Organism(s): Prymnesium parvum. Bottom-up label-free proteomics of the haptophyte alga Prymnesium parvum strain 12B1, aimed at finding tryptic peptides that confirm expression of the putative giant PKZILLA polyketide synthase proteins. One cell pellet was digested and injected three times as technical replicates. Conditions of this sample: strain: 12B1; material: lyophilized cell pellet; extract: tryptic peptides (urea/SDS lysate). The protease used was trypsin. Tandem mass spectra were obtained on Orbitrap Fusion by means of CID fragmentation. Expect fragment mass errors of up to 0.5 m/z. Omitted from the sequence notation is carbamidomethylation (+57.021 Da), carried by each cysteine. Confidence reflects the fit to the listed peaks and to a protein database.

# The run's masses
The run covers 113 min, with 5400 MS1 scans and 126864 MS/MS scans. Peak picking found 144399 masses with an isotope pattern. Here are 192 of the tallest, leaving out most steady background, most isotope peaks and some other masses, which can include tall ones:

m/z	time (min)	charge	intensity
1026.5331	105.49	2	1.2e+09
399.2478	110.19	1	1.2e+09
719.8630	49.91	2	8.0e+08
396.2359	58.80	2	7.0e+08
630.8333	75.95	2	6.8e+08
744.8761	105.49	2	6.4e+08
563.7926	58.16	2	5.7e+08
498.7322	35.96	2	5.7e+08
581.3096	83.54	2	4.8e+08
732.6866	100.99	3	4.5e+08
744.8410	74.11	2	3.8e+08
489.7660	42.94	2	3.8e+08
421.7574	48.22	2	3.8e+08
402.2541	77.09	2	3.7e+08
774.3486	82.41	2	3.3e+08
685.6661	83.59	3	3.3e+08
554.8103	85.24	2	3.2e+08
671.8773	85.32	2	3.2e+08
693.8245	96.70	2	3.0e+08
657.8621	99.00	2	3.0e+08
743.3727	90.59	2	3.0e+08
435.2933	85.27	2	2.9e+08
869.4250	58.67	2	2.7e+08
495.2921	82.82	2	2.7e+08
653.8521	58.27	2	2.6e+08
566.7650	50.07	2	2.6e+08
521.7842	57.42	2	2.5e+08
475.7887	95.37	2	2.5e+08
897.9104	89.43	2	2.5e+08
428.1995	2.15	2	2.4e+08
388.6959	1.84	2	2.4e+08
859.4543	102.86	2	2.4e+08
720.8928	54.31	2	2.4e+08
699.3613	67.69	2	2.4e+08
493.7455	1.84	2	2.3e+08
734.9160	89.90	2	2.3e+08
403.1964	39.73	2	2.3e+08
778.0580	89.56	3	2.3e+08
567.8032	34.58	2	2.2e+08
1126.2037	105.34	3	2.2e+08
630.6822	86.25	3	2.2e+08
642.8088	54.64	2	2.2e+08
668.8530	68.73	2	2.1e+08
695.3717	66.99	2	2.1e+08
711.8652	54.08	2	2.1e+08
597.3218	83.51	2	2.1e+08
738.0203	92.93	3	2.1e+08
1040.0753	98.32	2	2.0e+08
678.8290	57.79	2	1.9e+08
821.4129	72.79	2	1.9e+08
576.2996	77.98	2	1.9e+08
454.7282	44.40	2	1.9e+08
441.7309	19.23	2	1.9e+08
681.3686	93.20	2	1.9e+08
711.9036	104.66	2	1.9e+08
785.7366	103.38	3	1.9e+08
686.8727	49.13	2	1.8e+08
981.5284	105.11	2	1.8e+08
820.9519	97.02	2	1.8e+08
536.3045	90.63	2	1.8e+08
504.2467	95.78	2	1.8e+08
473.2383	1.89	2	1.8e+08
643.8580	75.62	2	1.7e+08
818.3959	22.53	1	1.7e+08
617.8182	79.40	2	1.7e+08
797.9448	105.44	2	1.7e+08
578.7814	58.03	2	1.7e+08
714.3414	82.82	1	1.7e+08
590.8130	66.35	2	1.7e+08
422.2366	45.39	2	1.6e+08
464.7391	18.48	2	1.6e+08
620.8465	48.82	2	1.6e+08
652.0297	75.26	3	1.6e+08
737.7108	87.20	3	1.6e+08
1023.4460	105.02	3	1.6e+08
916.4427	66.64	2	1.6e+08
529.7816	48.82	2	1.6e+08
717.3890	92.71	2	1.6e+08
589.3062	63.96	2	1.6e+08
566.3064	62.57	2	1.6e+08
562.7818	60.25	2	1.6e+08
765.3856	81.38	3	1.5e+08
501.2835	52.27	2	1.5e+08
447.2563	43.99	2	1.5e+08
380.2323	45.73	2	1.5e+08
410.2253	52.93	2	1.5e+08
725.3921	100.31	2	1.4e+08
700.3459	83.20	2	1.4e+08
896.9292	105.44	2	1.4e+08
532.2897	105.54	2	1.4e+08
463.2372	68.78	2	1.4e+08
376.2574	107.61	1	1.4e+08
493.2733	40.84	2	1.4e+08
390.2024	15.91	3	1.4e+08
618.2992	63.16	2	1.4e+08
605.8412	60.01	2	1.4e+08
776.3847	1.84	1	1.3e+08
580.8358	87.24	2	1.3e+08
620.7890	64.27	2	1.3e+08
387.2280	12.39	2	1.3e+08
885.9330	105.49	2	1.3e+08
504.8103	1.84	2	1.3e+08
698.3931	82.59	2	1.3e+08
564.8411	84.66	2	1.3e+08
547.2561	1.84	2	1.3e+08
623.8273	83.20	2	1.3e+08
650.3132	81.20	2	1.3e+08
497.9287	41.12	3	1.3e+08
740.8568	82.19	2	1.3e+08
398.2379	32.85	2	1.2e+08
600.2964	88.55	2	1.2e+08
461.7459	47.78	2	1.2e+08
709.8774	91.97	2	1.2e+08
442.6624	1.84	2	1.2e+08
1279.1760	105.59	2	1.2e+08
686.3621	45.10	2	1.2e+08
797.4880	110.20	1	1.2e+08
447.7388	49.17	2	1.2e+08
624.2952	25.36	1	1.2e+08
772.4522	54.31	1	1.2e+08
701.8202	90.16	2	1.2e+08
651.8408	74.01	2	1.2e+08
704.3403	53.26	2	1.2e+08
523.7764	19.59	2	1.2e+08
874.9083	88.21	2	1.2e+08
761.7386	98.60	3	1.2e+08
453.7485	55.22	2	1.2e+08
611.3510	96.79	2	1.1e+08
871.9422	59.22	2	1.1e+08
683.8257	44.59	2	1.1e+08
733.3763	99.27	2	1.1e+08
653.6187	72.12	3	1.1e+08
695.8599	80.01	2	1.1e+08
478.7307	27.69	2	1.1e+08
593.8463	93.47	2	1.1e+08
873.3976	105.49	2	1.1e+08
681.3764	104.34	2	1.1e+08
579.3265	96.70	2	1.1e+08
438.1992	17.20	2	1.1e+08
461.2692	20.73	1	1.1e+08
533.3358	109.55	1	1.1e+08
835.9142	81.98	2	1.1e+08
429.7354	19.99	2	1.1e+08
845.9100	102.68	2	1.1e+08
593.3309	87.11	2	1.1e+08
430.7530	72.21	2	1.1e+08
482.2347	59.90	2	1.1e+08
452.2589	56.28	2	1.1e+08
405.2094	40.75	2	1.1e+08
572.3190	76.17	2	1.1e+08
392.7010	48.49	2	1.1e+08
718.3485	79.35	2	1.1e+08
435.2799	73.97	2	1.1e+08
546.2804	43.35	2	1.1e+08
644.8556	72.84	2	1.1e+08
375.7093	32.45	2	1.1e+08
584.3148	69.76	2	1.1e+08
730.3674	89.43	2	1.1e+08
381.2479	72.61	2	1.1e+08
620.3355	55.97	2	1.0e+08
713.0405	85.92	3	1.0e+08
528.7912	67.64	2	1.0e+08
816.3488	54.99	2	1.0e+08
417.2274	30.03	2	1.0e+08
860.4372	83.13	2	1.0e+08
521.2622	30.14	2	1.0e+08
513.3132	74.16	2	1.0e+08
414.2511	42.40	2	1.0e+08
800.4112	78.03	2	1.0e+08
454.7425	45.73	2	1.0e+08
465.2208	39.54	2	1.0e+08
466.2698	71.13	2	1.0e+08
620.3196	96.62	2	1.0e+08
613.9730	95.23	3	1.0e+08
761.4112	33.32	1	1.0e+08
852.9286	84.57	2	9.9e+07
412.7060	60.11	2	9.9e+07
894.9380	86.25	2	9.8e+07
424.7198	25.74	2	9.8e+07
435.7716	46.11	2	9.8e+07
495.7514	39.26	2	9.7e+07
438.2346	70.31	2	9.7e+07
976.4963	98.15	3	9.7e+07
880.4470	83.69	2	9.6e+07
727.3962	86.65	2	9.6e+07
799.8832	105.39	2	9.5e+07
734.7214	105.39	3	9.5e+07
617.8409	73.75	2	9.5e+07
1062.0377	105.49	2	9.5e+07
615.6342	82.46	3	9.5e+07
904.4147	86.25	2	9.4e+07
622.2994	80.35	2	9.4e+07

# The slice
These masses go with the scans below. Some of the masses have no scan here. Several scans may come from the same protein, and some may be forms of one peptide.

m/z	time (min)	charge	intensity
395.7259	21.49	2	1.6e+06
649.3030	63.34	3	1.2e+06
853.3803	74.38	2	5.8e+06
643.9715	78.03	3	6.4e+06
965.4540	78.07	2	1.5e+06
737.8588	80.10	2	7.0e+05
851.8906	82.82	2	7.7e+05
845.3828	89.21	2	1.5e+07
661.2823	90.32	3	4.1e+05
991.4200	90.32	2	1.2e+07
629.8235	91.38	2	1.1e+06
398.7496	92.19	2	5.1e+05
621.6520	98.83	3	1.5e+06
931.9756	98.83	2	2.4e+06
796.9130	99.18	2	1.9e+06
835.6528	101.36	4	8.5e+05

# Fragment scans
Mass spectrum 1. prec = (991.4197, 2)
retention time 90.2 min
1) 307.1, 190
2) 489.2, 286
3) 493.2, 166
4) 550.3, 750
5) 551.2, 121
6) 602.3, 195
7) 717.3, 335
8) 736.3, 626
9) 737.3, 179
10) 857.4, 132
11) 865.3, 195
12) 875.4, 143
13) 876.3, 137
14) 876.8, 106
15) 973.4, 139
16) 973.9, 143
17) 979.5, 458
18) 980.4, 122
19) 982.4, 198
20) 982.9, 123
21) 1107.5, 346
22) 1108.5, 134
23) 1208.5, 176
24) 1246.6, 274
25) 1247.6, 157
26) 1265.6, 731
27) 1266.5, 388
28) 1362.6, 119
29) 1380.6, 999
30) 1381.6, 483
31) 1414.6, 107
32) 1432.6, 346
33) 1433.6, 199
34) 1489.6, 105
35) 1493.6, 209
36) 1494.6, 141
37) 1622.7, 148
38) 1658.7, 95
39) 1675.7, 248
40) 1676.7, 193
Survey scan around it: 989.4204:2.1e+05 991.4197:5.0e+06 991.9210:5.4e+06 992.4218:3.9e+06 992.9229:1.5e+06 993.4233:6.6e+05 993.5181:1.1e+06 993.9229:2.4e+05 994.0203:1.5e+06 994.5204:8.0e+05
Likeliest peptide: MVEEIDGTQNEWGWCK
Confidence: 99%
Protein: phosphopyruvate hydratase (AB1Y20_011702, A0AB34IJ96)
Ions assigned:
1) 307.1, 190 <y2>
2) 489.2, 286 <b4>
3) 493.2, 166 <y3>
4) 550.3, 750 <y4>
5) 551.2, 121 <y4 M+1>
6) 602.3, 195 <b5>
7) 717.3, 335 <b6>
8) 736.3, 626 <y5>
9) 737.3, 179 <y5 M+1>
10) 857.4, 132 <b8-H2O>
11) 865.3, 195 <y6>
12) 875.4, 143 <b8>
13) 876.3, 137 <?>
14) 876.8, 106 <?>
15) 973.4, 139 <?>
16) 973.9, 143 <?>
17) 979.5, 458 <y7>
18) 980.4, 122 <y7 M+1>
19) 982.4, 198 <prec-H2O(2+)>
20) 982.9, 123 <?>
21) 1107.5, 346 <y8>
22) 1108.5, 134 <y8 M+1>
23) 1208.5, 176 <y9>
24) 1246.6, 274 <b11>
25) 1247.6, 157 <?>
26) 1265.6, 731 <y10>
27) 1266.5, 388 <y10 M+1>
28) 1362.6, 119 <y11-H2O>
29) 1380.6, 999 <y11>
30) 1381.6, 483 <y11 M+1>
31) 1414.6, 107 <b12-H2O>
32) 1432.6, 346 <b12>
33) 1433.6, 199 <b12 M+1>
34) 1489.6, 105 <b13>
35) 1493.6, 209 <y12>
36) 1494.6, 141 <y12 M+1>
37) 1622.7, 148 <y13>
38) 1658.7, 95 <b14-NH3>
39) 1675.7, 248 <b14>
40) 1676.7, 193 <b14 M+1>

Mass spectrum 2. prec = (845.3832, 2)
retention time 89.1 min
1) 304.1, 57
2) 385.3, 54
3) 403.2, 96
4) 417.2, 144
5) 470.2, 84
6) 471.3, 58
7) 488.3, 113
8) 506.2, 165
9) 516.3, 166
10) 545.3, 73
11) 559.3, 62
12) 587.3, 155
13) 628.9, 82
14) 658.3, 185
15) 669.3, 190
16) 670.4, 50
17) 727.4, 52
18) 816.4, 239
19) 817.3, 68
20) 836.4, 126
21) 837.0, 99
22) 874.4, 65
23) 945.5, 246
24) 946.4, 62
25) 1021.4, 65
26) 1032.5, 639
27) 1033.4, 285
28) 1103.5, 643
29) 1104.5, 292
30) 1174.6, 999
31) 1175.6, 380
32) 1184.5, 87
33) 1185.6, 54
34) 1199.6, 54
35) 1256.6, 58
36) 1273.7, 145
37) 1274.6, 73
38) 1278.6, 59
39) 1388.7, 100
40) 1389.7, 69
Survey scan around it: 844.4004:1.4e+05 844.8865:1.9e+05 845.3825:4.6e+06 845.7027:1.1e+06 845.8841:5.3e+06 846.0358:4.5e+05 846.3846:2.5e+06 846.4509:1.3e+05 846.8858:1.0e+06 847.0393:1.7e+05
Likeliest peptide: IGMDVAASEFYTEEK
Confidence: 99%
Protein: phosphopyruvate hydratase (AB1Y20_011702, A0AB34IJ96)
Ions assigned:
1) 304.1, 57 <?>
2) 385.3, 54 <?>
3) 403.2, 96 <?>
4) 417.2, 144 <b4>
5) 470.2, 84 <?>
6) 471.3, 58 <?>
7) 488.3, 113 <a5 or y4-H2O>
8) 506.2, 165 <y4>
9) 516.3, 166 <b5>
10) 545.3, 73 <?>
11) 559.3, 62 <a6>
12) 587.3, 155 <b6>
13) 628.9, 82 <?>
14) 658.3, 185 <b7>
15) 669.3, 190 <y5>
16) 670.4, 50 <y5 M+1>
17) 727.4, 52 <b8-H2O>
18) 816.4, 239 <y6>
19) 817.3, 68 <y6 M+1>
20) 836.4, 126 <prec-H2O(2+)>
21) 837.0, 99 <?>
22) 874.4, 65 <b9>
23) 945.5, 246 <y7>
24) 946.4, 62 <y7 M+1>
25) 1021.4, 65 <b10>
26) 1032.5, 639 <y8>
27) 1033.4, 285 <y8 M+1>
28) 1103.5, 643 <y9>
29) 1104.5, 292 <y9 M+1>
30) 1174.6, 999 <y10>
31) 1175.6, 380 <y10 M+1>
32) 1184.5, 87 <b11>
33) 1185.6, 54 <b11 M+1>
34) 1199.6, 54 <?>
35) 1256.6, 58 <y11-NH3>
36) 1273.7, 145 <y11>
37) 1274.6, 73 <y11 M+1>
38) 1278.6, 59 <?>
39) 1388.7, 100 <y12>
40) 1389.7, 69 <y12 M+1>

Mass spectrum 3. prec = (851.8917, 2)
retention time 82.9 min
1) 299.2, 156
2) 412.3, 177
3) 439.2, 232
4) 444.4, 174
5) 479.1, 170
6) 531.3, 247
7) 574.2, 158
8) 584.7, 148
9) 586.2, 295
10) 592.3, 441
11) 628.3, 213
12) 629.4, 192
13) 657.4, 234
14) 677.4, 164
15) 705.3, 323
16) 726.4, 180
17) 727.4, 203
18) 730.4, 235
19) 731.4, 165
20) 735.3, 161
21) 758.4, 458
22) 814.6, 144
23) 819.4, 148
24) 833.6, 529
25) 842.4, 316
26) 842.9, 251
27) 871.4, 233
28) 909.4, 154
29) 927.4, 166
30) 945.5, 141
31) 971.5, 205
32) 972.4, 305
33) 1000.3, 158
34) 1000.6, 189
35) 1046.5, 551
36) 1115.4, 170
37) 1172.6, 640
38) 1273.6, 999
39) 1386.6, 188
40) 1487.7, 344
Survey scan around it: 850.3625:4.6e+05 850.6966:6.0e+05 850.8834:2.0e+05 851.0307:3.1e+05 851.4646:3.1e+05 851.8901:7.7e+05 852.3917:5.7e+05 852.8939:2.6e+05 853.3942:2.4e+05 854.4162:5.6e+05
Likeliest peptide: SQTITGDELTAM[+15.9949]YEK
Confidence: 99%
Protein: phosphopyruvate hydratase (AB1Y20_011702, A0AB34IJ96)
Ions assigned:
1) 299.2, 156 <b3-H2O>
2) 412.3, 177 <b4-H2O>
3) 439.2, 232 <y3>
4) 444.4, 174 <?>
5) 479.1, 170 <?>
6) 531.3, 247 <b5>
7) 574.2, 158 <?>
8) 584.7, 148 <?>
9) 586.2, 295 <y4>
10) 592.3, 441 <?>
11) 628.3, 213 <y11-H2O(2+)>
12) 629.4, 192 <?>
13) 657.4, 234 <y5>
14) 677.4, 164 <?>
15) 705.3, 323 <?>
16) 726.4, 180 <?>
17) 727.4, 203 <?>
18) 730.4, 235 <?>
19) 731.4, 165 <?>
20) 735.3, 161 <?>
21) 758.4, 458 <y6>
22) 814.6, 144 <?>
23) 819.4, 148 <?>
24) 833.6, 529 <?>
25) 842.4, 316 <prec-H2O(2+)>
26) 842.9, 251 <?>
27) 871.4, 233 <y7>
28) 909.4, 154 <?>
29) 927.4, 166 <b9-H2O>
30) 945.5, 141 <b9>
31) 971.5, 205 <?>
32) 972.4, 305 <?>
33) 1000.3, 158 <?>
34) 1000.6, 189 <y8>
35) 1046.5, 551 <b10>
36) 1115.4, 170 <y9>
37) 1172.6, 640 <y10>
38) 1273.6, 999 <y11>
39) 1386.6, 188 <y12>
40) 1487.7, 344 <y13>

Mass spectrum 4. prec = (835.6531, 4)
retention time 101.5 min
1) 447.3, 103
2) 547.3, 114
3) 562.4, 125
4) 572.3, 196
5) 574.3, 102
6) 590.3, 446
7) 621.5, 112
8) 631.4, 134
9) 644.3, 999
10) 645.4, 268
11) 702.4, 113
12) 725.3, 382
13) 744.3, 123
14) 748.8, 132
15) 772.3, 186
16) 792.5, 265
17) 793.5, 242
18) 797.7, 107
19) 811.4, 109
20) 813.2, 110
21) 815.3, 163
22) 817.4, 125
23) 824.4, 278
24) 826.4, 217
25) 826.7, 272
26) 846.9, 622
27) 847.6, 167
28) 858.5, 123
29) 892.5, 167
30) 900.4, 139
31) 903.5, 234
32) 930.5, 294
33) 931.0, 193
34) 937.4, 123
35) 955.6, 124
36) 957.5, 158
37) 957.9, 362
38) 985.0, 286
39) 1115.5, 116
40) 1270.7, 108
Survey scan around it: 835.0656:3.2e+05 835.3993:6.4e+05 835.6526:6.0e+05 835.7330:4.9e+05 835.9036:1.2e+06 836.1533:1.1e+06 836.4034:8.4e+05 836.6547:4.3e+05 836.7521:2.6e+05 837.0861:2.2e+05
Likeliest peptide: HIADLAGNSTDEM[+15.9949]YLPVPAFNIINGGSHAGNK
Confidence: 60%
Protein: phosphopyruvate hydratase (AB1Y20_011702, A0AB34IJ96), if the peptide is right
Ions assigned:
1) 447.3, 103 <?>
2) 547.3, 114 <?>
3) 562.4, 125 <?>
4) 572.3, 196 <?>
5) 574.3, 102 <?>
6) 590.3, 446 <?>
7) 621.5, 112 <b6>
8) 631.4, 134 <?>
9) 644.3, 999 <?>
10) 645.4, 268 <?>
11) 702.4, 113 <?>
12) 725.3, 382 <?>
13) 744.3, 123 <?>
14) 748.8, 132 <?>
15) 772.3, 186 <?>
16) 792.5, 265 <b8>
17) 793.5, 242 <?>
18) 797.7, 107 <?>
19) 811.4, 109 <?>
20) 813.2, 110 <?>
21) 815.3, 163 <?>
22) 817.4, 125 <?>
23) 824.4, 278 <b15(2+) or y9-NH3>
24) 826.4, 217 <?>
25) 826.7, 272 <?>
26) 846.9, 622 <y17(2+)>
27) 847.6, 167 <?>
28) 858.5, 123 <?>
29) 892.5, 167 <?>
30) 900.4, 139 <?>
31) 903.5, 234 <y18(2+)>
32) 930.5, 294 <?>
33) 931.0, 193 <y27(3+)>
34) 937.4, 123 <y10-NH3>
35) 955.6, 124 <?>
36) 957.5, 158 <?>
37) 957.9, 362 <?>
38) 985.0, 286 <y19(2+)>
39) 1115.5, 116 <?>
40) 1270.7, 108 <?>

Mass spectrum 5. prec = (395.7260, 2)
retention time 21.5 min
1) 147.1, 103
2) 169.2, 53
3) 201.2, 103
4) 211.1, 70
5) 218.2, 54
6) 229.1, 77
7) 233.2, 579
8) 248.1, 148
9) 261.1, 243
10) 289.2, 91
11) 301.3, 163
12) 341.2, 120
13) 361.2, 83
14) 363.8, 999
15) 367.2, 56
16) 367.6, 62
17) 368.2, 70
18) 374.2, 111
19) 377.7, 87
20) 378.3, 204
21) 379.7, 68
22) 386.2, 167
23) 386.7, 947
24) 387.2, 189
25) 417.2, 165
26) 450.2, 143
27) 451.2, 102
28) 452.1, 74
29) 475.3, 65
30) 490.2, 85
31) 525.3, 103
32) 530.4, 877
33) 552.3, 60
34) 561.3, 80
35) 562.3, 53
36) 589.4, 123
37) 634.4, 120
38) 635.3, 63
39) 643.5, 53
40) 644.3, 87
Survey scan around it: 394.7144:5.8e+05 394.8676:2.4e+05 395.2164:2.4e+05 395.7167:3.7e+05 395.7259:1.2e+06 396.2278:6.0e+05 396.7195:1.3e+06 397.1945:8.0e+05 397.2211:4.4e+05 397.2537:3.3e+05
Likeliest peptide: M[+15.9949]LLAAGAK
Confidence: 99%
Protein: Serine/threonine-protein kinase (AB1Y20_005222, A0AB34J6M3)
Ions assigned:
1) 147.1, 103 <y1>
2) 169.2, 53 <?>
3) 201.2, 103 <y2-NH3>
4) 211.1, 70 <?>
5) 218.2, 54 <y2>
6) 229.1, 77 <?>
7) 233.2, 579 <a2>
8) 248.1, 148 <?>
9) 261.1, 243 <b2>
10) 289.2, 91 <?>
11) 301.3, 163 <?>
12) 341.2, 120 <?>
13) 361.2, 83 <?>
14) 363.8, 999 <?>
15) 367.2, 56 <?>
16) 367.6, 62 <?>
17) 368.2, 70 <?>
18) 374.2, 111 <b3>
19) 377.7, 87 <?>
20) 378.3, 204 <?>
21) 379.7, 68 <?>
22) 386.2, 167 <?>
23) 386.7, 947 <prec-H2O(2+)>
24) 387.2, 189 <?>
25) 417.2, 165 <y5>
26) 450.2, 143 <?>
27) 451.2, 102 <?>
28) 452.1, 74 <?>
29) 475.3, 65 <?>
30) 490.2, 85 <?>
31) 525.3, 103 <?>
32) 530.4, 877 <y6>
33) 552.3, 60 <?>
34) 561.3, 80 <?>
35) 562.3, 53 <?>
36) 589.4, 123 <?>
37) 634.4, 120 <?>
38) 635.3, 63 <?>
39) 643.5, 53 <y7>
40) 644.3, 87 <b7>

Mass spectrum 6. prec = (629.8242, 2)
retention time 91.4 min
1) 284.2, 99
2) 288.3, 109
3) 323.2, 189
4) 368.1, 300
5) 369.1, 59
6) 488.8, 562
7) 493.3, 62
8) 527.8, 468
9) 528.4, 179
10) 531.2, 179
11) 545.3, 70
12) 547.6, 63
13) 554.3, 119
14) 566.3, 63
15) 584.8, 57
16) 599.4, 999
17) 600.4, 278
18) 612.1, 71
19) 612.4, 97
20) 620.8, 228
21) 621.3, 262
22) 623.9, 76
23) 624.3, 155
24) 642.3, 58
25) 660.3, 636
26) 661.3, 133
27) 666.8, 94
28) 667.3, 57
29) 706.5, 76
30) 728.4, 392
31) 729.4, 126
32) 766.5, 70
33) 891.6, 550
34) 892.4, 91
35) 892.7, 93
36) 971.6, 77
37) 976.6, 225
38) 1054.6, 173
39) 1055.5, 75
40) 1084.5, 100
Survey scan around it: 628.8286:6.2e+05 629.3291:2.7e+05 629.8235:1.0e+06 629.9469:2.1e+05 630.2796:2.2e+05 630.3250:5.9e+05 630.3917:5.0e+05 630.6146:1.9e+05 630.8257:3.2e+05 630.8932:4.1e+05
Likeliest peptide: GFYYEPTILR
Confidence: 99%
Protein: Aldehyde dehydrogenase domain-containing protein (AB1Y20_009029, A0AB34JZK6)
Ions assigned:
1) 284.2, 99 <?>
2) 288.3, 109 <y2>
3) 323.2, 189 <?>
4) 368.1, 300 <b3>
5) 369.1, 59 <b3 M+1>
6) 488.8, 562 <?>
7) 493.3, 62 <?>
8) 527.8, 468 <y8(2+)>
9) 528.4, 179 <?>
10) 531.2, 179 <b4>
11) 545.3, 70 <?>
12) 547.6, 63 <?>
13) 554.3, 119 <?>
14) 566.3, 63 <?>
15) 584.8, 57 <?>
16) 599.4, 999 <y5>
17) 600.4, 278 <y5 M+1>
18) 612.1, 71 <?>
19) 612.4, 97 <?>
20) 620.8, 228 <prec-H2O(2+)>
21) 621.3, 262 <?>
22) 623.9, 76 <?>
23) 624.3, 155 <?>
24) 642.3, 58 <b5-H2O>
25) 660.3, 636 <b5>
26) 661.3, 133 <b5 M+1>
27) 666.8, 94 <?>
28) 667.3, 57 <?>
29) 706.5, 76 <?>
30) 728.4, 392 <y6>
31) 729.4, 126 <y6 M+1>
32) 766.5, 70 <?>
33) 891.6, 550 <y7>
34) 892.4, 91 <y7 M+1>
35) 892.7, 93 <?>
36) 971.6, 77 <b8>
37) 976.6, 225 <?>
38) 1054.6, 173 <y8>
39) 1055.5, 75 <y8 M+1>
40) 1084.5, 100 <b9>

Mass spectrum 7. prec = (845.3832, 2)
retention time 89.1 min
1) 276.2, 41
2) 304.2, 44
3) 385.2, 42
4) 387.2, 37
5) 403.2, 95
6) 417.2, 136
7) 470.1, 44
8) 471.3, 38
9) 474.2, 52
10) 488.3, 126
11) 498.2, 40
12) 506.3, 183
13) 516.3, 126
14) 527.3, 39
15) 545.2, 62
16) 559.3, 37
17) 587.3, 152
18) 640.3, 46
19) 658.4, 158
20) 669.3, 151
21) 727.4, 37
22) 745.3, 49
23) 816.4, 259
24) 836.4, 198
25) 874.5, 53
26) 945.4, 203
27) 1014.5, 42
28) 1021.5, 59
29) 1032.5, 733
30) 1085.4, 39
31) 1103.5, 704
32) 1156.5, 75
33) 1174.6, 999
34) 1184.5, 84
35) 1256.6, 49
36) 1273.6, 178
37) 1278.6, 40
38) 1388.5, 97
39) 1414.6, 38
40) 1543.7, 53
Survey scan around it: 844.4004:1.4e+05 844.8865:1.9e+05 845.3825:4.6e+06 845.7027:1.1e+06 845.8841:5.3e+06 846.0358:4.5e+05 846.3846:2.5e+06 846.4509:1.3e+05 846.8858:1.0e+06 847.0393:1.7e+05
The same precursor as scan 2 and at about the same time. Shared peaks include scan 2's y5, y6, y7, y8, y9, y10, y11 and y12.
Likeliest peptide: IGMDVAASEFYTEEK
Confidence: 99%
Protein: phosphopyruvate hydratase (AB1Y20_011702, A0AB34IJ96)
Ions assigned:
1) 276.2, 41 <y2>
2) 304.2, 44 <?>
3) 385.2, 42 <?>
4) 387.2, 37 <y3-H2O>
5) 403.2, 95 <?>
6) 417.2, 136 <b4>
7) 470.1, 44 <?>
8) 471.3, 38 <?>
9) 474.2, 52 <?>
10) 488.3, 126 <a5 or y4-H2O>
11) 498.2, 40 <b5-H2O>
12) 506.3, 183 <y4>
13) 516.3, 126 <b5>
14) 527.3, 39 <?>
15) 545.2, 62 <?>
16) 559.3, 37 <a6>
17) 587.3, 152 <b6>
18) 640.3, 46 <b7-H2O>
19) 658.4, 158 <b7>
20) 669.3, 151 <y5>
21) 727.4, 37 <b8-H2O>
22) 745.3, 49 <b8>
23) 816.4, 259 <y6>
24) 836.4, 198 <prec-H2O(2+)>
25) 874.5, 53 <b9>
26) 945.4, 203 <y7>
27) 1014.5, 42 <y8-H2O>
28) 1021.5, 59 <b10>
29) 1032.5, 733 <y8>
30) 1085.4, 39 <y9-H2O>
31) 1103.5, 704 <y9>
32) 1156.5, 75 <?>
33) 1174.6, 999 <y10>
34) 1184.5, 84 <b11>
35) 1256.6, 49 <y11-NH3>
36) 1273.6, 178 <y11>
37) 1278.6, 40 <?>
38) 1388.5, 97 <y12>
39) 1414.6, 38 <b13>
40) 1543.7, 53 <b14>

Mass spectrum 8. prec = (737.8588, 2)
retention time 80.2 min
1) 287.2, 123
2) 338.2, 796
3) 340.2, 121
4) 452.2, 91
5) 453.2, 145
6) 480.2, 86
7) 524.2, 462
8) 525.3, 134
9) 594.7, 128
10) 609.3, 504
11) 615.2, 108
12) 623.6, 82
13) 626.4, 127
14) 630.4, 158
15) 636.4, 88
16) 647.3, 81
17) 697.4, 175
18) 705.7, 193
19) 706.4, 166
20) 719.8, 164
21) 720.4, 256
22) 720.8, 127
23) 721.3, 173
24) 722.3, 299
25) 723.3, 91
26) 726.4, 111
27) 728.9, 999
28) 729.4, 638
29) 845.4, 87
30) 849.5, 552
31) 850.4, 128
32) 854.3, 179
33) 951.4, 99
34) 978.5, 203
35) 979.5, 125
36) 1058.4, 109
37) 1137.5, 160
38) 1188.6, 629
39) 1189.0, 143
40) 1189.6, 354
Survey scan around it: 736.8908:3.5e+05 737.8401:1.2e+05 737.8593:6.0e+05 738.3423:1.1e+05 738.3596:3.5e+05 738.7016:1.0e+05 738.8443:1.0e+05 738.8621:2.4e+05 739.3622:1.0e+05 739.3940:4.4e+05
Likeliest peptide: QGTPLELPDADYR
Confidence: 99%
Protein: Aldehyde dehydrogenase domain-containing protein (AB1Y20_009029, A0AB34JZK6)
Ions assigned:
1) 287.2, 123 <b3>
2) 338.2, 796 <y2>
3) 340.2, 121 <?>
4) 452.2, 91 <?>
5) 453.2, 145 <y3>
6) 480.2, 86 <b5-NH3>
7) 524.2, 462 <y4>
8) 525.3, 134 <y4 M+1>
9) 594.7, 128 <?>
10) 609.3, 504 <b6-NH3>
11) 615.2, 108 <?>
12) 623.6, 82 <?>
13) 626.4, 127 <b6>
14) 630.4, 158 <?>
15) 636.4, 88 <y11-H2O(2+)>
16) 647.3, 81 <?>
17) 697.4, 175 <?>
18) 705.7, 193 <?>
19) 706.4, 166 <?>
20) 719.8, 164 <?>
21) 720.4, 256 <?>
22) 720.8, 127 <?>
23) 721.3, 173 <?>
24) 722.3, 299 <b7-NH3>
25) 723.3, 91 <b7-NH3 M+1>
26) 726.4, 111 <?>
27) 728.9, 999 <prec-H2O(2+)>
28) 729.4, 638 <?>
29) 845.4, 87 <?>
30) 849.5, 552 <y7>
31) 850.4, 128 <y7 M+1>
32) 854.3, 179 <?>
33) 951.4, 99 <b9>
34) 978.5, 203 <y8>
35) 979.5, 125 <y8 M+1>
36) 1058.4, 109 <?>
37) 1137.5, 160 <b11>
38) 1188.6, 629 <y10>
39) 1189.0, 143 <?>
40) 1189.6, 354 <?>

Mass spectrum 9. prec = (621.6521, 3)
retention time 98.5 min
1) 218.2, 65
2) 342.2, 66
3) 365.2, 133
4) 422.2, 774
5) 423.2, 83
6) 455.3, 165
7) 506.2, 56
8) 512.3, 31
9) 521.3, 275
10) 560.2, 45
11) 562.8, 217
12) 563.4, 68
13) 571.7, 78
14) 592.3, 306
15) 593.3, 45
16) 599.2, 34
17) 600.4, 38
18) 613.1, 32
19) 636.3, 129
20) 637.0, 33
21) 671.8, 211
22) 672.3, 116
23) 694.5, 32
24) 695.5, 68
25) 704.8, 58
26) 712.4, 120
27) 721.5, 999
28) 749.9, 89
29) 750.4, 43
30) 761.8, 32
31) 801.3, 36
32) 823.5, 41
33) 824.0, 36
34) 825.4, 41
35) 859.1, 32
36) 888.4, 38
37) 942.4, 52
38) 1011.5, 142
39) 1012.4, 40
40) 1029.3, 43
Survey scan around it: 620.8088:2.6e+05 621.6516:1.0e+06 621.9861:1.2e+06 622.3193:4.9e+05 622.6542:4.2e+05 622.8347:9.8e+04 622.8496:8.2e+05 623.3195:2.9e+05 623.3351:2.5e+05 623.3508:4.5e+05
Likeliest peptide: VNQIGSITESIEAVGM[+15.9949]AK
Confidence: 99%
Protein: phosphopyruvate hydratase (AB1Y20_011702, A0AB34IJ96)
Ions assigned:
1) 218.2, 65 <y2>
2) 342.2, 66 <b3>
3) 365.2, 133 <y3>
4) 422.2, 774 <y4>
5) 423.2, 83 <y4 M+1>
6) 455.3, 165 <b4>
7) 506.2, 56 <b10-H2O(2+)>
8) 512.3, 31 <b5>
9) 521.3, 275 <y5>
10) 560.2, 45 <?>
11) 562.8, 217 <b11-H2O(2+)>
12) 563.4, 68 <?>
13) 571.7, 78 <?>
14) 592.3, 306 <y6>
15) 593.3, 45 <y6 M+1>
16) 599.2, 34 <b6>
17) 600.4, 38 <?>
18) 613.1, 32 <?>
19) 636.3, 129 <b12(2+)>
20) 637.0, 33 <?>
21) 671.8, 211 <b13(2+)>
22) 672.3, 116 <?>
23) 694.5, 32 <?>
24) 695.5, 68 <?>
25) 704.8, 58 <y14(2+)>
26) 712.4, 120 <b7 or b14-H2O(2+)>
27) 721.5, 999 <b14(2+) or y7>
28) 749.9, 89 <b15(2+)>
29) 750.4, 43 <?>
30) 761.8, 32 <?>
31) 801.3, 36 <?>
32) 823.5, 41 <b16(2+)>
33) 824.0, 36 <?>
34) 825.4, 41 <y16(2+)>
35) 859.1, 32 <b17(2+)>
36) 888.4, 38 <?>
37) 942.4, 52 <b9>
38) 1011.5, 142 <b10-H2O>
39) 1012.4, 40 <b10-H2O M+1>
40) 1029.3, 43 <?>

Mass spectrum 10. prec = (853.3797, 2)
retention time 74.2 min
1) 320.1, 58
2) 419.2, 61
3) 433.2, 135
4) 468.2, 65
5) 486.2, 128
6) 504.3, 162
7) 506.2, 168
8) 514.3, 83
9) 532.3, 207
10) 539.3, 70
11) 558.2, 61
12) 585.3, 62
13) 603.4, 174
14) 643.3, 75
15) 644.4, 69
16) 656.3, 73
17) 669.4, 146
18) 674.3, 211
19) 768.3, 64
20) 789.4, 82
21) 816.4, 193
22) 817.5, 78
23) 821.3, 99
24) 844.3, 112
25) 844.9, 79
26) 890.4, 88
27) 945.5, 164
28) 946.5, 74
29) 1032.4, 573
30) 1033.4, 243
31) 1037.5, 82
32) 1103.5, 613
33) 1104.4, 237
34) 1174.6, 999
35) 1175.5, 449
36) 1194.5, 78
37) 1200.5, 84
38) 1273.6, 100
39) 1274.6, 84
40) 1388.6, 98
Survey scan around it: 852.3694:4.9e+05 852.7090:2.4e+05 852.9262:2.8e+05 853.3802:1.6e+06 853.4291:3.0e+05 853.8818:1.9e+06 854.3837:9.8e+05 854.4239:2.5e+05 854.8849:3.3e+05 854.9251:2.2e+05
Against scan 2, this peptide measures about 15.99 Da heavier. Recurring here: scan 2's y5, y6, y7, y8, y9, y10, y11 and y12. Shifted by that mass: that scan's b4 to 433.2, b5 to 532.3, b6 to 603.4, b7 to 674.3, b9 to 890.4.
Likeliest peptide: IGM[+15.9949]DVAASEFYTEEK
Confidence: 99%
Protein: phosphopyruvate hydratase (AB1Y20_011702, A0AB34IJ96)
Ions assigned:
1) 320.1, 58 <?>
2) 419.2, 61 <?>
3) 433.2, 135 <b4>
4) 468.2, 65 <?>
5) 486.2, 128 <?>
6) 504.3, 162 <a5>
7) 506.2, 168 <y4>
8) 514.3, 83 <b5-H2O>
9) 532.3, 207 <b5>
10) 539.3, 70 <?>
11) 558.2, 61 <?>
12) 585.3, 62 <b6-H2O>
13) 603.4, 174 <b6>
14) 643.3, 75 <?>
15) 644.4, 69 <?>
16) 656.3, 73 <b7-H2O>
17) 669.4, 146 <y5>
18) 674.3, 211 <b7>
19) 768.3, 64 <y13(2+)>
20) 789.4, 82 <?>
21) 816.4, 193 <y6>
22) 817.5, 78 <y6 M+1>
23) 821.3, 99 <?>
24) 844.3, 112 <prec-H2O(2+)>
25) 844.9, 79 <?>
26) 890.4, 88 <b9>
27) 945.5, 164 <y7>
28) 946.5, 74 <y7 M+1>
29) 1032.4, 573 <y8>
30) 1033.4, 243 <y8 M+1>
31) 1037.5, 82 <b10>
32) 1103.5, 613 <y9>
33) 1104.4, 237 <y9 M+1>
34) 1174.6, 999 <y10>
35) 1175.5, 449 <y10 M+1>
36) 1194.5, 78 <?>
37) 1200.5, 84 <b11>
38) 1273.6, 100 <y11>
39) 1274.6, 84 <y11 M+1>
40) 1388.6, 98 <y12>

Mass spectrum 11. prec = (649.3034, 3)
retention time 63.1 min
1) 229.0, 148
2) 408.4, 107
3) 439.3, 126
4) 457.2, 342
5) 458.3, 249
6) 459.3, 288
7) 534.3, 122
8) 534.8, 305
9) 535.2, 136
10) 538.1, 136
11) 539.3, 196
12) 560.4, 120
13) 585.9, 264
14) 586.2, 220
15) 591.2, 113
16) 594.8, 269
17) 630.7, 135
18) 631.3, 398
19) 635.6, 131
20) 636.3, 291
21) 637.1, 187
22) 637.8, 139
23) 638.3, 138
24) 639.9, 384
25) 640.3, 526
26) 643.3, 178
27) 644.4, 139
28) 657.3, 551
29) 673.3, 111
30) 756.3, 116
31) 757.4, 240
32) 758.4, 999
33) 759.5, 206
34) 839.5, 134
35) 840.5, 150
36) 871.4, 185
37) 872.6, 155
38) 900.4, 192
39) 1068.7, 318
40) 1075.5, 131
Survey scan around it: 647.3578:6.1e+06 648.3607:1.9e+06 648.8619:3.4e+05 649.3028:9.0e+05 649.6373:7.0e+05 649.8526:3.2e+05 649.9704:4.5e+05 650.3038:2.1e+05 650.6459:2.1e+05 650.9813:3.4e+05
Against scan 3, the neutral mass is about 243.12 Da heavier. Recurring here: scan 3's y3, y4, y5, y6 and y7.
Likeliest peptide: DKSQTITGDELTAM[+15.9949]YEK
Confidence: 99%
Protein: phosphopyruvate hydratase (AB1Y20_011702, A0AB34IJ96)
Ions assigned:
1) 229.0, 148 <?>
2) 408.4, 107 <?>
3) 439.3, 126 <y3>
4) 457.2, 342 <?>
5) 458.3, 249 <?>
6) 459.3, 288 <b4>
7) 534.3, 122 <?>
8) 534.8, 305 <?>
9) 535.2, 136 <?>
10) 538.1, 136 <b10(2+)>
11) 539.3, 196 <?>
12) 560.4, 120 <b5>
13) 585.9, 264 <b11-H2O(2+)>
14) 586.2, 220 <y4>
15) 591.2, 113 <?>
16) 594.8, 269 <b11(2+)>
17) 630.7, 135 <?>
18) 631.3, 398 <?>
19) 635.6, 131 <?>
20) 636.3, 291 <b12-H2O(2+)>
21) 637.1, 187 <?>
22) 637.8, 139 <?>
23) 638.3, 138 <?>
24) 639.9, 384 <?>
25) 640.3, 526 <?>
26) 643.3, 178 <prec-H2O(3+)>
27) 644.4, 139 <?>
28) 657.3, 551 <y5>
29) 673.3, 111 <b6>
30) 756.3, 116 <b7-H2O>
31) 757.4, 240 <b7-NH3>
32) 758.4, 999 <y6>
33) 759.5, 206 <y6 M+1>
34) 839.5, 134 <?>
35) 840.5, 150 <?>
36) 871.4, 185 <y7>
37) 872.6, 155 <?>
38) 900.4, 192 <b16(2+)>
39) 1068.7, 318 <?>
40) 1075.5, 131 <b10>

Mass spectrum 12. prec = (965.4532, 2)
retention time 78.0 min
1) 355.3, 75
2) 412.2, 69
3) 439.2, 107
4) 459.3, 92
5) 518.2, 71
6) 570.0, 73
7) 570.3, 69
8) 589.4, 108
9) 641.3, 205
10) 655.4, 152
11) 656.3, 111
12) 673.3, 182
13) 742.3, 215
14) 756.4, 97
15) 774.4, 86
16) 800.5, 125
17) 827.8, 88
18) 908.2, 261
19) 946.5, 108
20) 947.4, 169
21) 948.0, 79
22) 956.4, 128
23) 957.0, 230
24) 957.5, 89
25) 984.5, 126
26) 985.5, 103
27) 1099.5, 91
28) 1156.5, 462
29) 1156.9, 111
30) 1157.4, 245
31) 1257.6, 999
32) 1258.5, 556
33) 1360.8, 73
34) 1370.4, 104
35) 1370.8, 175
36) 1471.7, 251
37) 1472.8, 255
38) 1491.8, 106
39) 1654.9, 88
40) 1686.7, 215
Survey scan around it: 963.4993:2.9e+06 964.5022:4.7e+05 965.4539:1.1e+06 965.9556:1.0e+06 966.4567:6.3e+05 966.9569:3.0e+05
Compared with scan 11, the neutral mass is about 16.00 Da lighter. Shared peaks include that scan's b4, b6 and y3. Shifted by that mass: scan 11's y4 to 570.3, y5 to 641.3, y6 to 742.3.
Likeliest peptide: DKSQTITGDELTAMYEK
Confidence: 99%
Protein: phosphopyruvate hydratase (AB1Y20_011702, A0AB34IJ96)
Ions assigned:
1) 355.3, 75 <?>
2) 412.2, 69 <?>
3) 439.2, 107 <y3>
4) 459.3, 92 <b4>
5) 518.2, 71 <?>
6) 570.0, 73 <?>
7) 570.3, 69 <y4>
8) 589.4, 108 <?>
9) 641.3, 205 <y5>
10) 655.4, 152 <b6-H2O>
11) 656.3, 111 <?>
12) 673.3, 182 <b6>
13) 742.3, 215 <y6>
14) 756.4, 97 <b7-H2O>
15) 774.4, 86 <b7>
16) 800.5, 125 <y14(2+)>
17) 827.8, 88 <b15(2+)>
18) 908.2, 261 <y16(2+)>
19) 946.5, 108 <b9>
20) 947.4, 169 <?>
21) 948.0, 79 <?>
22) 956.4, 128 <prec-H2O(2+)>
23) 957.0, 230 <?>
24) 957.5, 89 <?>
25) 984.5, 126 <y8>
26) 985.5, 103 <?>
27) 1099.5, 91 <y9>
28) 1156.5, 462 <y10>
29) 1156.9, 111 <?>
30) 1157.4, 245 <?>
31) 1257.6, 999 <y11>
32) 1258.5, 556 <y11 M+1>
33) 1360.8, 73 <b13>
34) 1370.4, 104 <?>
35) 1370.8, 175 <y12>
36) 1471.7, 251 <y13>
37) 1472.8, 255 <y13 M+1>
38) 1491.8, 106 <b14>
39) 1654.9, 88 <b15>
40) 1686.7, 215 <y15>

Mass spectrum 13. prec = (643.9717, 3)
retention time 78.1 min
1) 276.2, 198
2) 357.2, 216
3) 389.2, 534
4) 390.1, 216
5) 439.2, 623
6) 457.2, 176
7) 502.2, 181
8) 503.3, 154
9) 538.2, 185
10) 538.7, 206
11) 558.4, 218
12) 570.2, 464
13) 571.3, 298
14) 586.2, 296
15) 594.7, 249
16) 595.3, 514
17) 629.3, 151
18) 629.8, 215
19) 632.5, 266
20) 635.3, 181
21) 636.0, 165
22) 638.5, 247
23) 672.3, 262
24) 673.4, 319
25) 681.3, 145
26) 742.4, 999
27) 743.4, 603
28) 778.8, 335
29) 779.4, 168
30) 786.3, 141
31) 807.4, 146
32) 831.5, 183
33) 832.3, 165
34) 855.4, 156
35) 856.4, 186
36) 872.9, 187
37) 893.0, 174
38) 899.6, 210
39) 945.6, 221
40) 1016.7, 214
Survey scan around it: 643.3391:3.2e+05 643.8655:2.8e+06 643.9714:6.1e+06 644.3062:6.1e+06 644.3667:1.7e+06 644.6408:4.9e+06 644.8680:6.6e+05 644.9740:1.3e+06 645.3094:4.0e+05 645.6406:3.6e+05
The same neutral mass as scan 12, in a different charge state and at about the same time. The peaks in common include that scan's b6, y3, y4 and y6.
Likeliest peptide: DKSQTITGDELTAMYEK
Confidence: 90%
Protein: phosphopyruvate hydratase (AB1Y20_011702, A0AB34IJ96)
Ions assigned:
1) 276.2, 198 <y2>
2) 357.2, 216 <?>
3) 389.2, 534 <?>
4) 390.1, 216 <?>
5) 439.2, 623 <y3>
6) 457.2, 176 <?>
7) 502.2, 181 <?>
8) 503.3, 154 <?>
9) 538.2, 185 <?>
10) 538.7, 206 <b10(2+)>
11) 558.4, 218 <?>
12) 570.2, 464 <y4>
13) 571.3, 298 <?>
14) 586.2, 296 <?>
15) 594.7, 249 <b11(2+)>
16) 595.3, 514 <?>
17) 629.3, 151 <?>
18) 629.8, 215 <y11(2+)>
19) 632.5, 266 <?>
20) 635.3, 181 <?>
21) 636.0, 165 <?>
22) 638.5, 247 <?>
23) 672.3, 262 <?>
24) 673.4, 319 <b6>
25) 681.3, 145 <?>
26) 742.4, 999 <y6>
27) 743.4, 603 <y6 M+1>
28) 778.8, 335 <?>
29) 779.4, 168 <?>
30) 786.3, 141 <?>
31) 807.4, 146 <?>
32) 831.5, 183 <b8>
33) 832.3, 165 <?>
34) 855.4, 156 <y7>
35) 856.4, 186 <?>
36) 872.9, 187 <?>
37) 893.0, 174 <?>
38) 899.6, 210 <?>
39) 945.6, 221 <?>
40) 1016.7, 214 <?>

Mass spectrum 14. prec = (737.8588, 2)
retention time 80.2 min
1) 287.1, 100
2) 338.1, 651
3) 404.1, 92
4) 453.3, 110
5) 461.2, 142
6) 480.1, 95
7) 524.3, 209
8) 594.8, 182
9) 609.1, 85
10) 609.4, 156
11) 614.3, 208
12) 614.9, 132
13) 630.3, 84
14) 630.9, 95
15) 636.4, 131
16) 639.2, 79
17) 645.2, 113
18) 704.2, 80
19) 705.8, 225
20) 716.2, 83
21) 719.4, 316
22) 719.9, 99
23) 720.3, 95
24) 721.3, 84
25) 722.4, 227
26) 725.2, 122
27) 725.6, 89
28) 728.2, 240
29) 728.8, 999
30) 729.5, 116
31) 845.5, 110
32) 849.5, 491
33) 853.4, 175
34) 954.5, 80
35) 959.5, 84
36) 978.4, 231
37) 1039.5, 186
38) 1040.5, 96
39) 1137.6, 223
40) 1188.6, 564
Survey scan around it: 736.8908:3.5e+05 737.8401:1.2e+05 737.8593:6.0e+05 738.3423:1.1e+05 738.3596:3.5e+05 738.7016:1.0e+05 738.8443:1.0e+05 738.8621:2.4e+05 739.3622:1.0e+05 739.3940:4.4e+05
Same precursor as scan 8 and at about the same time. The peaks in common include that scan's b3, b11, y2, y3, y4, y7, y8 and y10.
Likeliest peptide: QGTPLELPDADYR
Confidence: 99%
Protein: Aldehyde dehydrogenase domain-containing protein (AB1Y20_009029, A0AB34JZK6)
Ions assigned:
1) 287.1, 100 <b3>
2) 338.1, 651 <y2>
3) 404.1, 92 <?>
4) 453.3, 110 <y3>
5) 461.2, 142 <?>
6) 480.1, 95 <?>
7) 524.3, 209 <y4>
8) 594.8, 182 <y10(2+)>
9) 609.1, 85 <?>
10) 609.4, 156 <?>
11) 614.3, 208 <?>
12) 614.9, 132 <?>
13) 630.3, 84 <?>
14) 630.9, 95 <?>
15) 636.4, 131 <?>
16) 639.2, 79 <y5>
17) 645.2, 113 <?>
18) 704.2, 80 <?>
19) 705.8, 225 <?>
20) 716.2, 83 <?>
21) 719.4, 316 <?>
22) 719.9, 99 <?>
23) 720.3, 95 <?>
24) 721.3, 84 <?>
25) 722.4, 227 <b7-NH3>
26) 725.2, 122 <?>
27) 725.6, 89 <?>
28) 728.2, 240 <?>
29) 728.8, 999 <prec-H2O(2+)>
30) 729.5, 116 <?>
31) 845.5, 110 <?>
32) 849.5, 491 <y7>
33) 853.4, 175 <?>
34) 954.5, 80 <?>
35) 959.5, 84 <?>
36) 978.4, 231 <y8>
37) 1039.5, 186 <?>
38) 1040.5, 96 <?>
39) 1137.6, 223 <b11>
40) 1188.6, 564 <y10>

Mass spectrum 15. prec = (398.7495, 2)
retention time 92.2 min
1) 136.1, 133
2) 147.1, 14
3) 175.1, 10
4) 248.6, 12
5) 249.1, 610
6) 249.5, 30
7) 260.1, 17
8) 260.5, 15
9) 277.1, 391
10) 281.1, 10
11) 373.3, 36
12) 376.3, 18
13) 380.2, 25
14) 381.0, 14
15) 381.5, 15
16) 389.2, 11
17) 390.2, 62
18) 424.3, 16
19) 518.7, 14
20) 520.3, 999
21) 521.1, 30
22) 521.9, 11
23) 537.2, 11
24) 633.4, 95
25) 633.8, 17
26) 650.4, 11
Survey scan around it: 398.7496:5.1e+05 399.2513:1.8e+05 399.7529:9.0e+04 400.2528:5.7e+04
Likeliest peptide: none found

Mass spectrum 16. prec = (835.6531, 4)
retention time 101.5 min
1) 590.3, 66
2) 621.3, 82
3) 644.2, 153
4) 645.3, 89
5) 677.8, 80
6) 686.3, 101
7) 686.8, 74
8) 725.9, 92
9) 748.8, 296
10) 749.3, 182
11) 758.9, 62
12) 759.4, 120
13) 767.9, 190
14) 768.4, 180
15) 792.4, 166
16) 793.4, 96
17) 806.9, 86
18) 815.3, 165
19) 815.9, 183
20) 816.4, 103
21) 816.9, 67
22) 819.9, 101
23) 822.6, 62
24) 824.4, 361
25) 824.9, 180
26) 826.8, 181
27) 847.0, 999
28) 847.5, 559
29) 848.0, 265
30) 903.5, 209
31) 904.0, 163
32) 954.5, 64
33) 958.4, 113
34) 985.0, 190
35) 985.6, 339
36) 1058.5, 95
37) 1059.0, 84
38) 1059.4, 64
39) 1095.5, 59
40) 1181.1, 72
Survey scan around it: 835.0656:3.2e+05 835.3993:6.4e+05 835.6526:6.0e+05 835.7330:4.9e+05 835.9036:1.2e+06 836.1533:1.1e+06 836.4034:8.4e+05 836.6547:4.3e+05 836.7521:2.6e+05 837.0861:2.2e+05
Likeliest peptide: HIADLAGNSTDEM[+15.9949]YLPVPAFNIINGGSHAGNK
Confidence: 90%
Protein: phosphopyruvate hydratase (AB1Y20_011702, A0AB34IJ96)
Ions assigned:
1) 590.3, 66 <?>
2) 621.3, 82 <b6>
3) 644.2, 153 <?>
4) 645.3, 89 <?>
5) 677.8, 80 <?>
6) 686.3, 101 <b13(2+)>
7) 686.8, 74 <?>
8) 725.9, 92 <?>
9) 748.8, 296 <?>
10) 749.3, 182 <y21(3+) or y15(2+)>
11) 758.9, 62 <?>
12) 759.4, 120 <?>
13) 767.9, 190 <b14(2+)>
14) 768.4, 180 <?>
15) 792.4, 166 <b8>
16) 793.4, 96 <b8 M+1>
17) 806.9, 86 <?>
18) 815.3, 165 <?>
19) 815.9, 183 <?>
20) 816.4, 103 <?>
21) 816.9, 67 <?>
22) 819.9, 101 <?>
23) 822.6, 62 <?>
24) 824.4, 361 <b15(2+) or y9-NH3>
25) 824.9, 180 <?>
26) 826.8, 181 <?>
27) 847.0, 999 <y17(2+)>
28) 847.5, 559 <?>
29) 848.0, 265 <?>
30) 903.5, 209 <y18(2+)>
31) 904.0, 163 <?>
32) 954.5, 64 <y10>
33) 958.4, 113 <?>
34) 985.0, 190 <y19(2+)>
35) 985.6, 339 <?>
36) 1058.5, 95 <y20(2+)>
37) 1059.0, 84 <?>
38) 1059.4, 64 <?>
39) 1095.5, 59 <b11>
40) 1181.1, 72 <?>

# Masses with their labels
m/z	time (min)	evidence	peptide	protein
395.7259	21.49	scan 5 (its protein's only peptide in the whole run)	M[+15.9949]LLAAGAK	Serine/threonine-protein kinase (A0AB34J6M3) (rests on one peptide)
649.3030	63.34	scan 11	DKSQTITGDELTAM[+15.9949]YEK	phosphopyruvate hydratase (A0AB34IJ96)
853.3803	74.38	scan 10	IGM[+15.9949]DVAASEFYTEEK	phosphopyruvate hydratase (A0AB34IJ96)
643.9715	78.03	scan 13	DKSQTITGDELTAMYEK	phosphopyruvate hydratase (A0AB34IJ96)
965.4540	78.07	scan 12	DKSQTITGDELTAMYEK	phosphopyruvate hydratase (A0AB34IJ96)
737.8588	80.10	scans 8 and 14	QGTPLELPDADYR	Aldehyde dehydrogenase domain-containing protein (A0AB34JZK6)
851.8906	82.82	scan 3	SQTITGDELTAM[+15.9949]YEK	phosphopyruvate hydratase (A0AB34IJ96)
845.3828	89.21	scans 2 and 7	IGMDVAASEFYTEEK	phosphopyruvate hydratase (A0AB34IJ96)
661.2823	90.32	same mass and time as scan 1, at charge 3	MVEEIDGTQNEWGWCK	phosphopyruvate hydratase (A0AB34IJ96)
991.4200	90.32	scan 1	MVEEIDGTQNEWGWCK	phosphopyruvate hydratase (A0AB34IJ96)
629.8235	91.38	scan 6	GFYYEPTILR	Aldehyde dehydrogenase domain-containing protein (A0AB34JZK6)
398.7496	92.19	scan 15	not assigned	-
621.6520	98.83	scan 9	VNQIGSITESIEAVGM[+15.9949]AK	phosphopyruvate hydratase (A0AB34IJ96)
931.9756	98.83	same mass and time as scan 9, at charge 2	VNQIGSITESIEAVGM[+15.9949]AK	phosphopyruvate hydratase (A0AB34IJ96)
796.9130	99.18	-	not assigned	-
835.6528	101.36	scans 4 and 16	HIADLAGNSTDEM[+15.9949]YLPVPAFNIINGGSHAGNK	phosphopyruvate hydratase (A0AB34IJ96)

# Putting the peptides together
- Scans 1, 2, 3, 7, 9, 10, 11, 12, 13 and 16: 6 peptides of phosphopyruvate hydratase (AB1Y20_011702, A0AB34IJ96). These scans cover residues 92-107, 137-168, 248-262, 276-292 and 356-373 of its 449 residues. Scan 4 may belong here too.
- Scans 6, 8 and 14: 2 peptides of Aldehyde dehydrogenase domain-containing protein (AB1Y20_009029, A0AB34JZK6). These scans cover residues 141-153 and 385-394 of its 516 residues.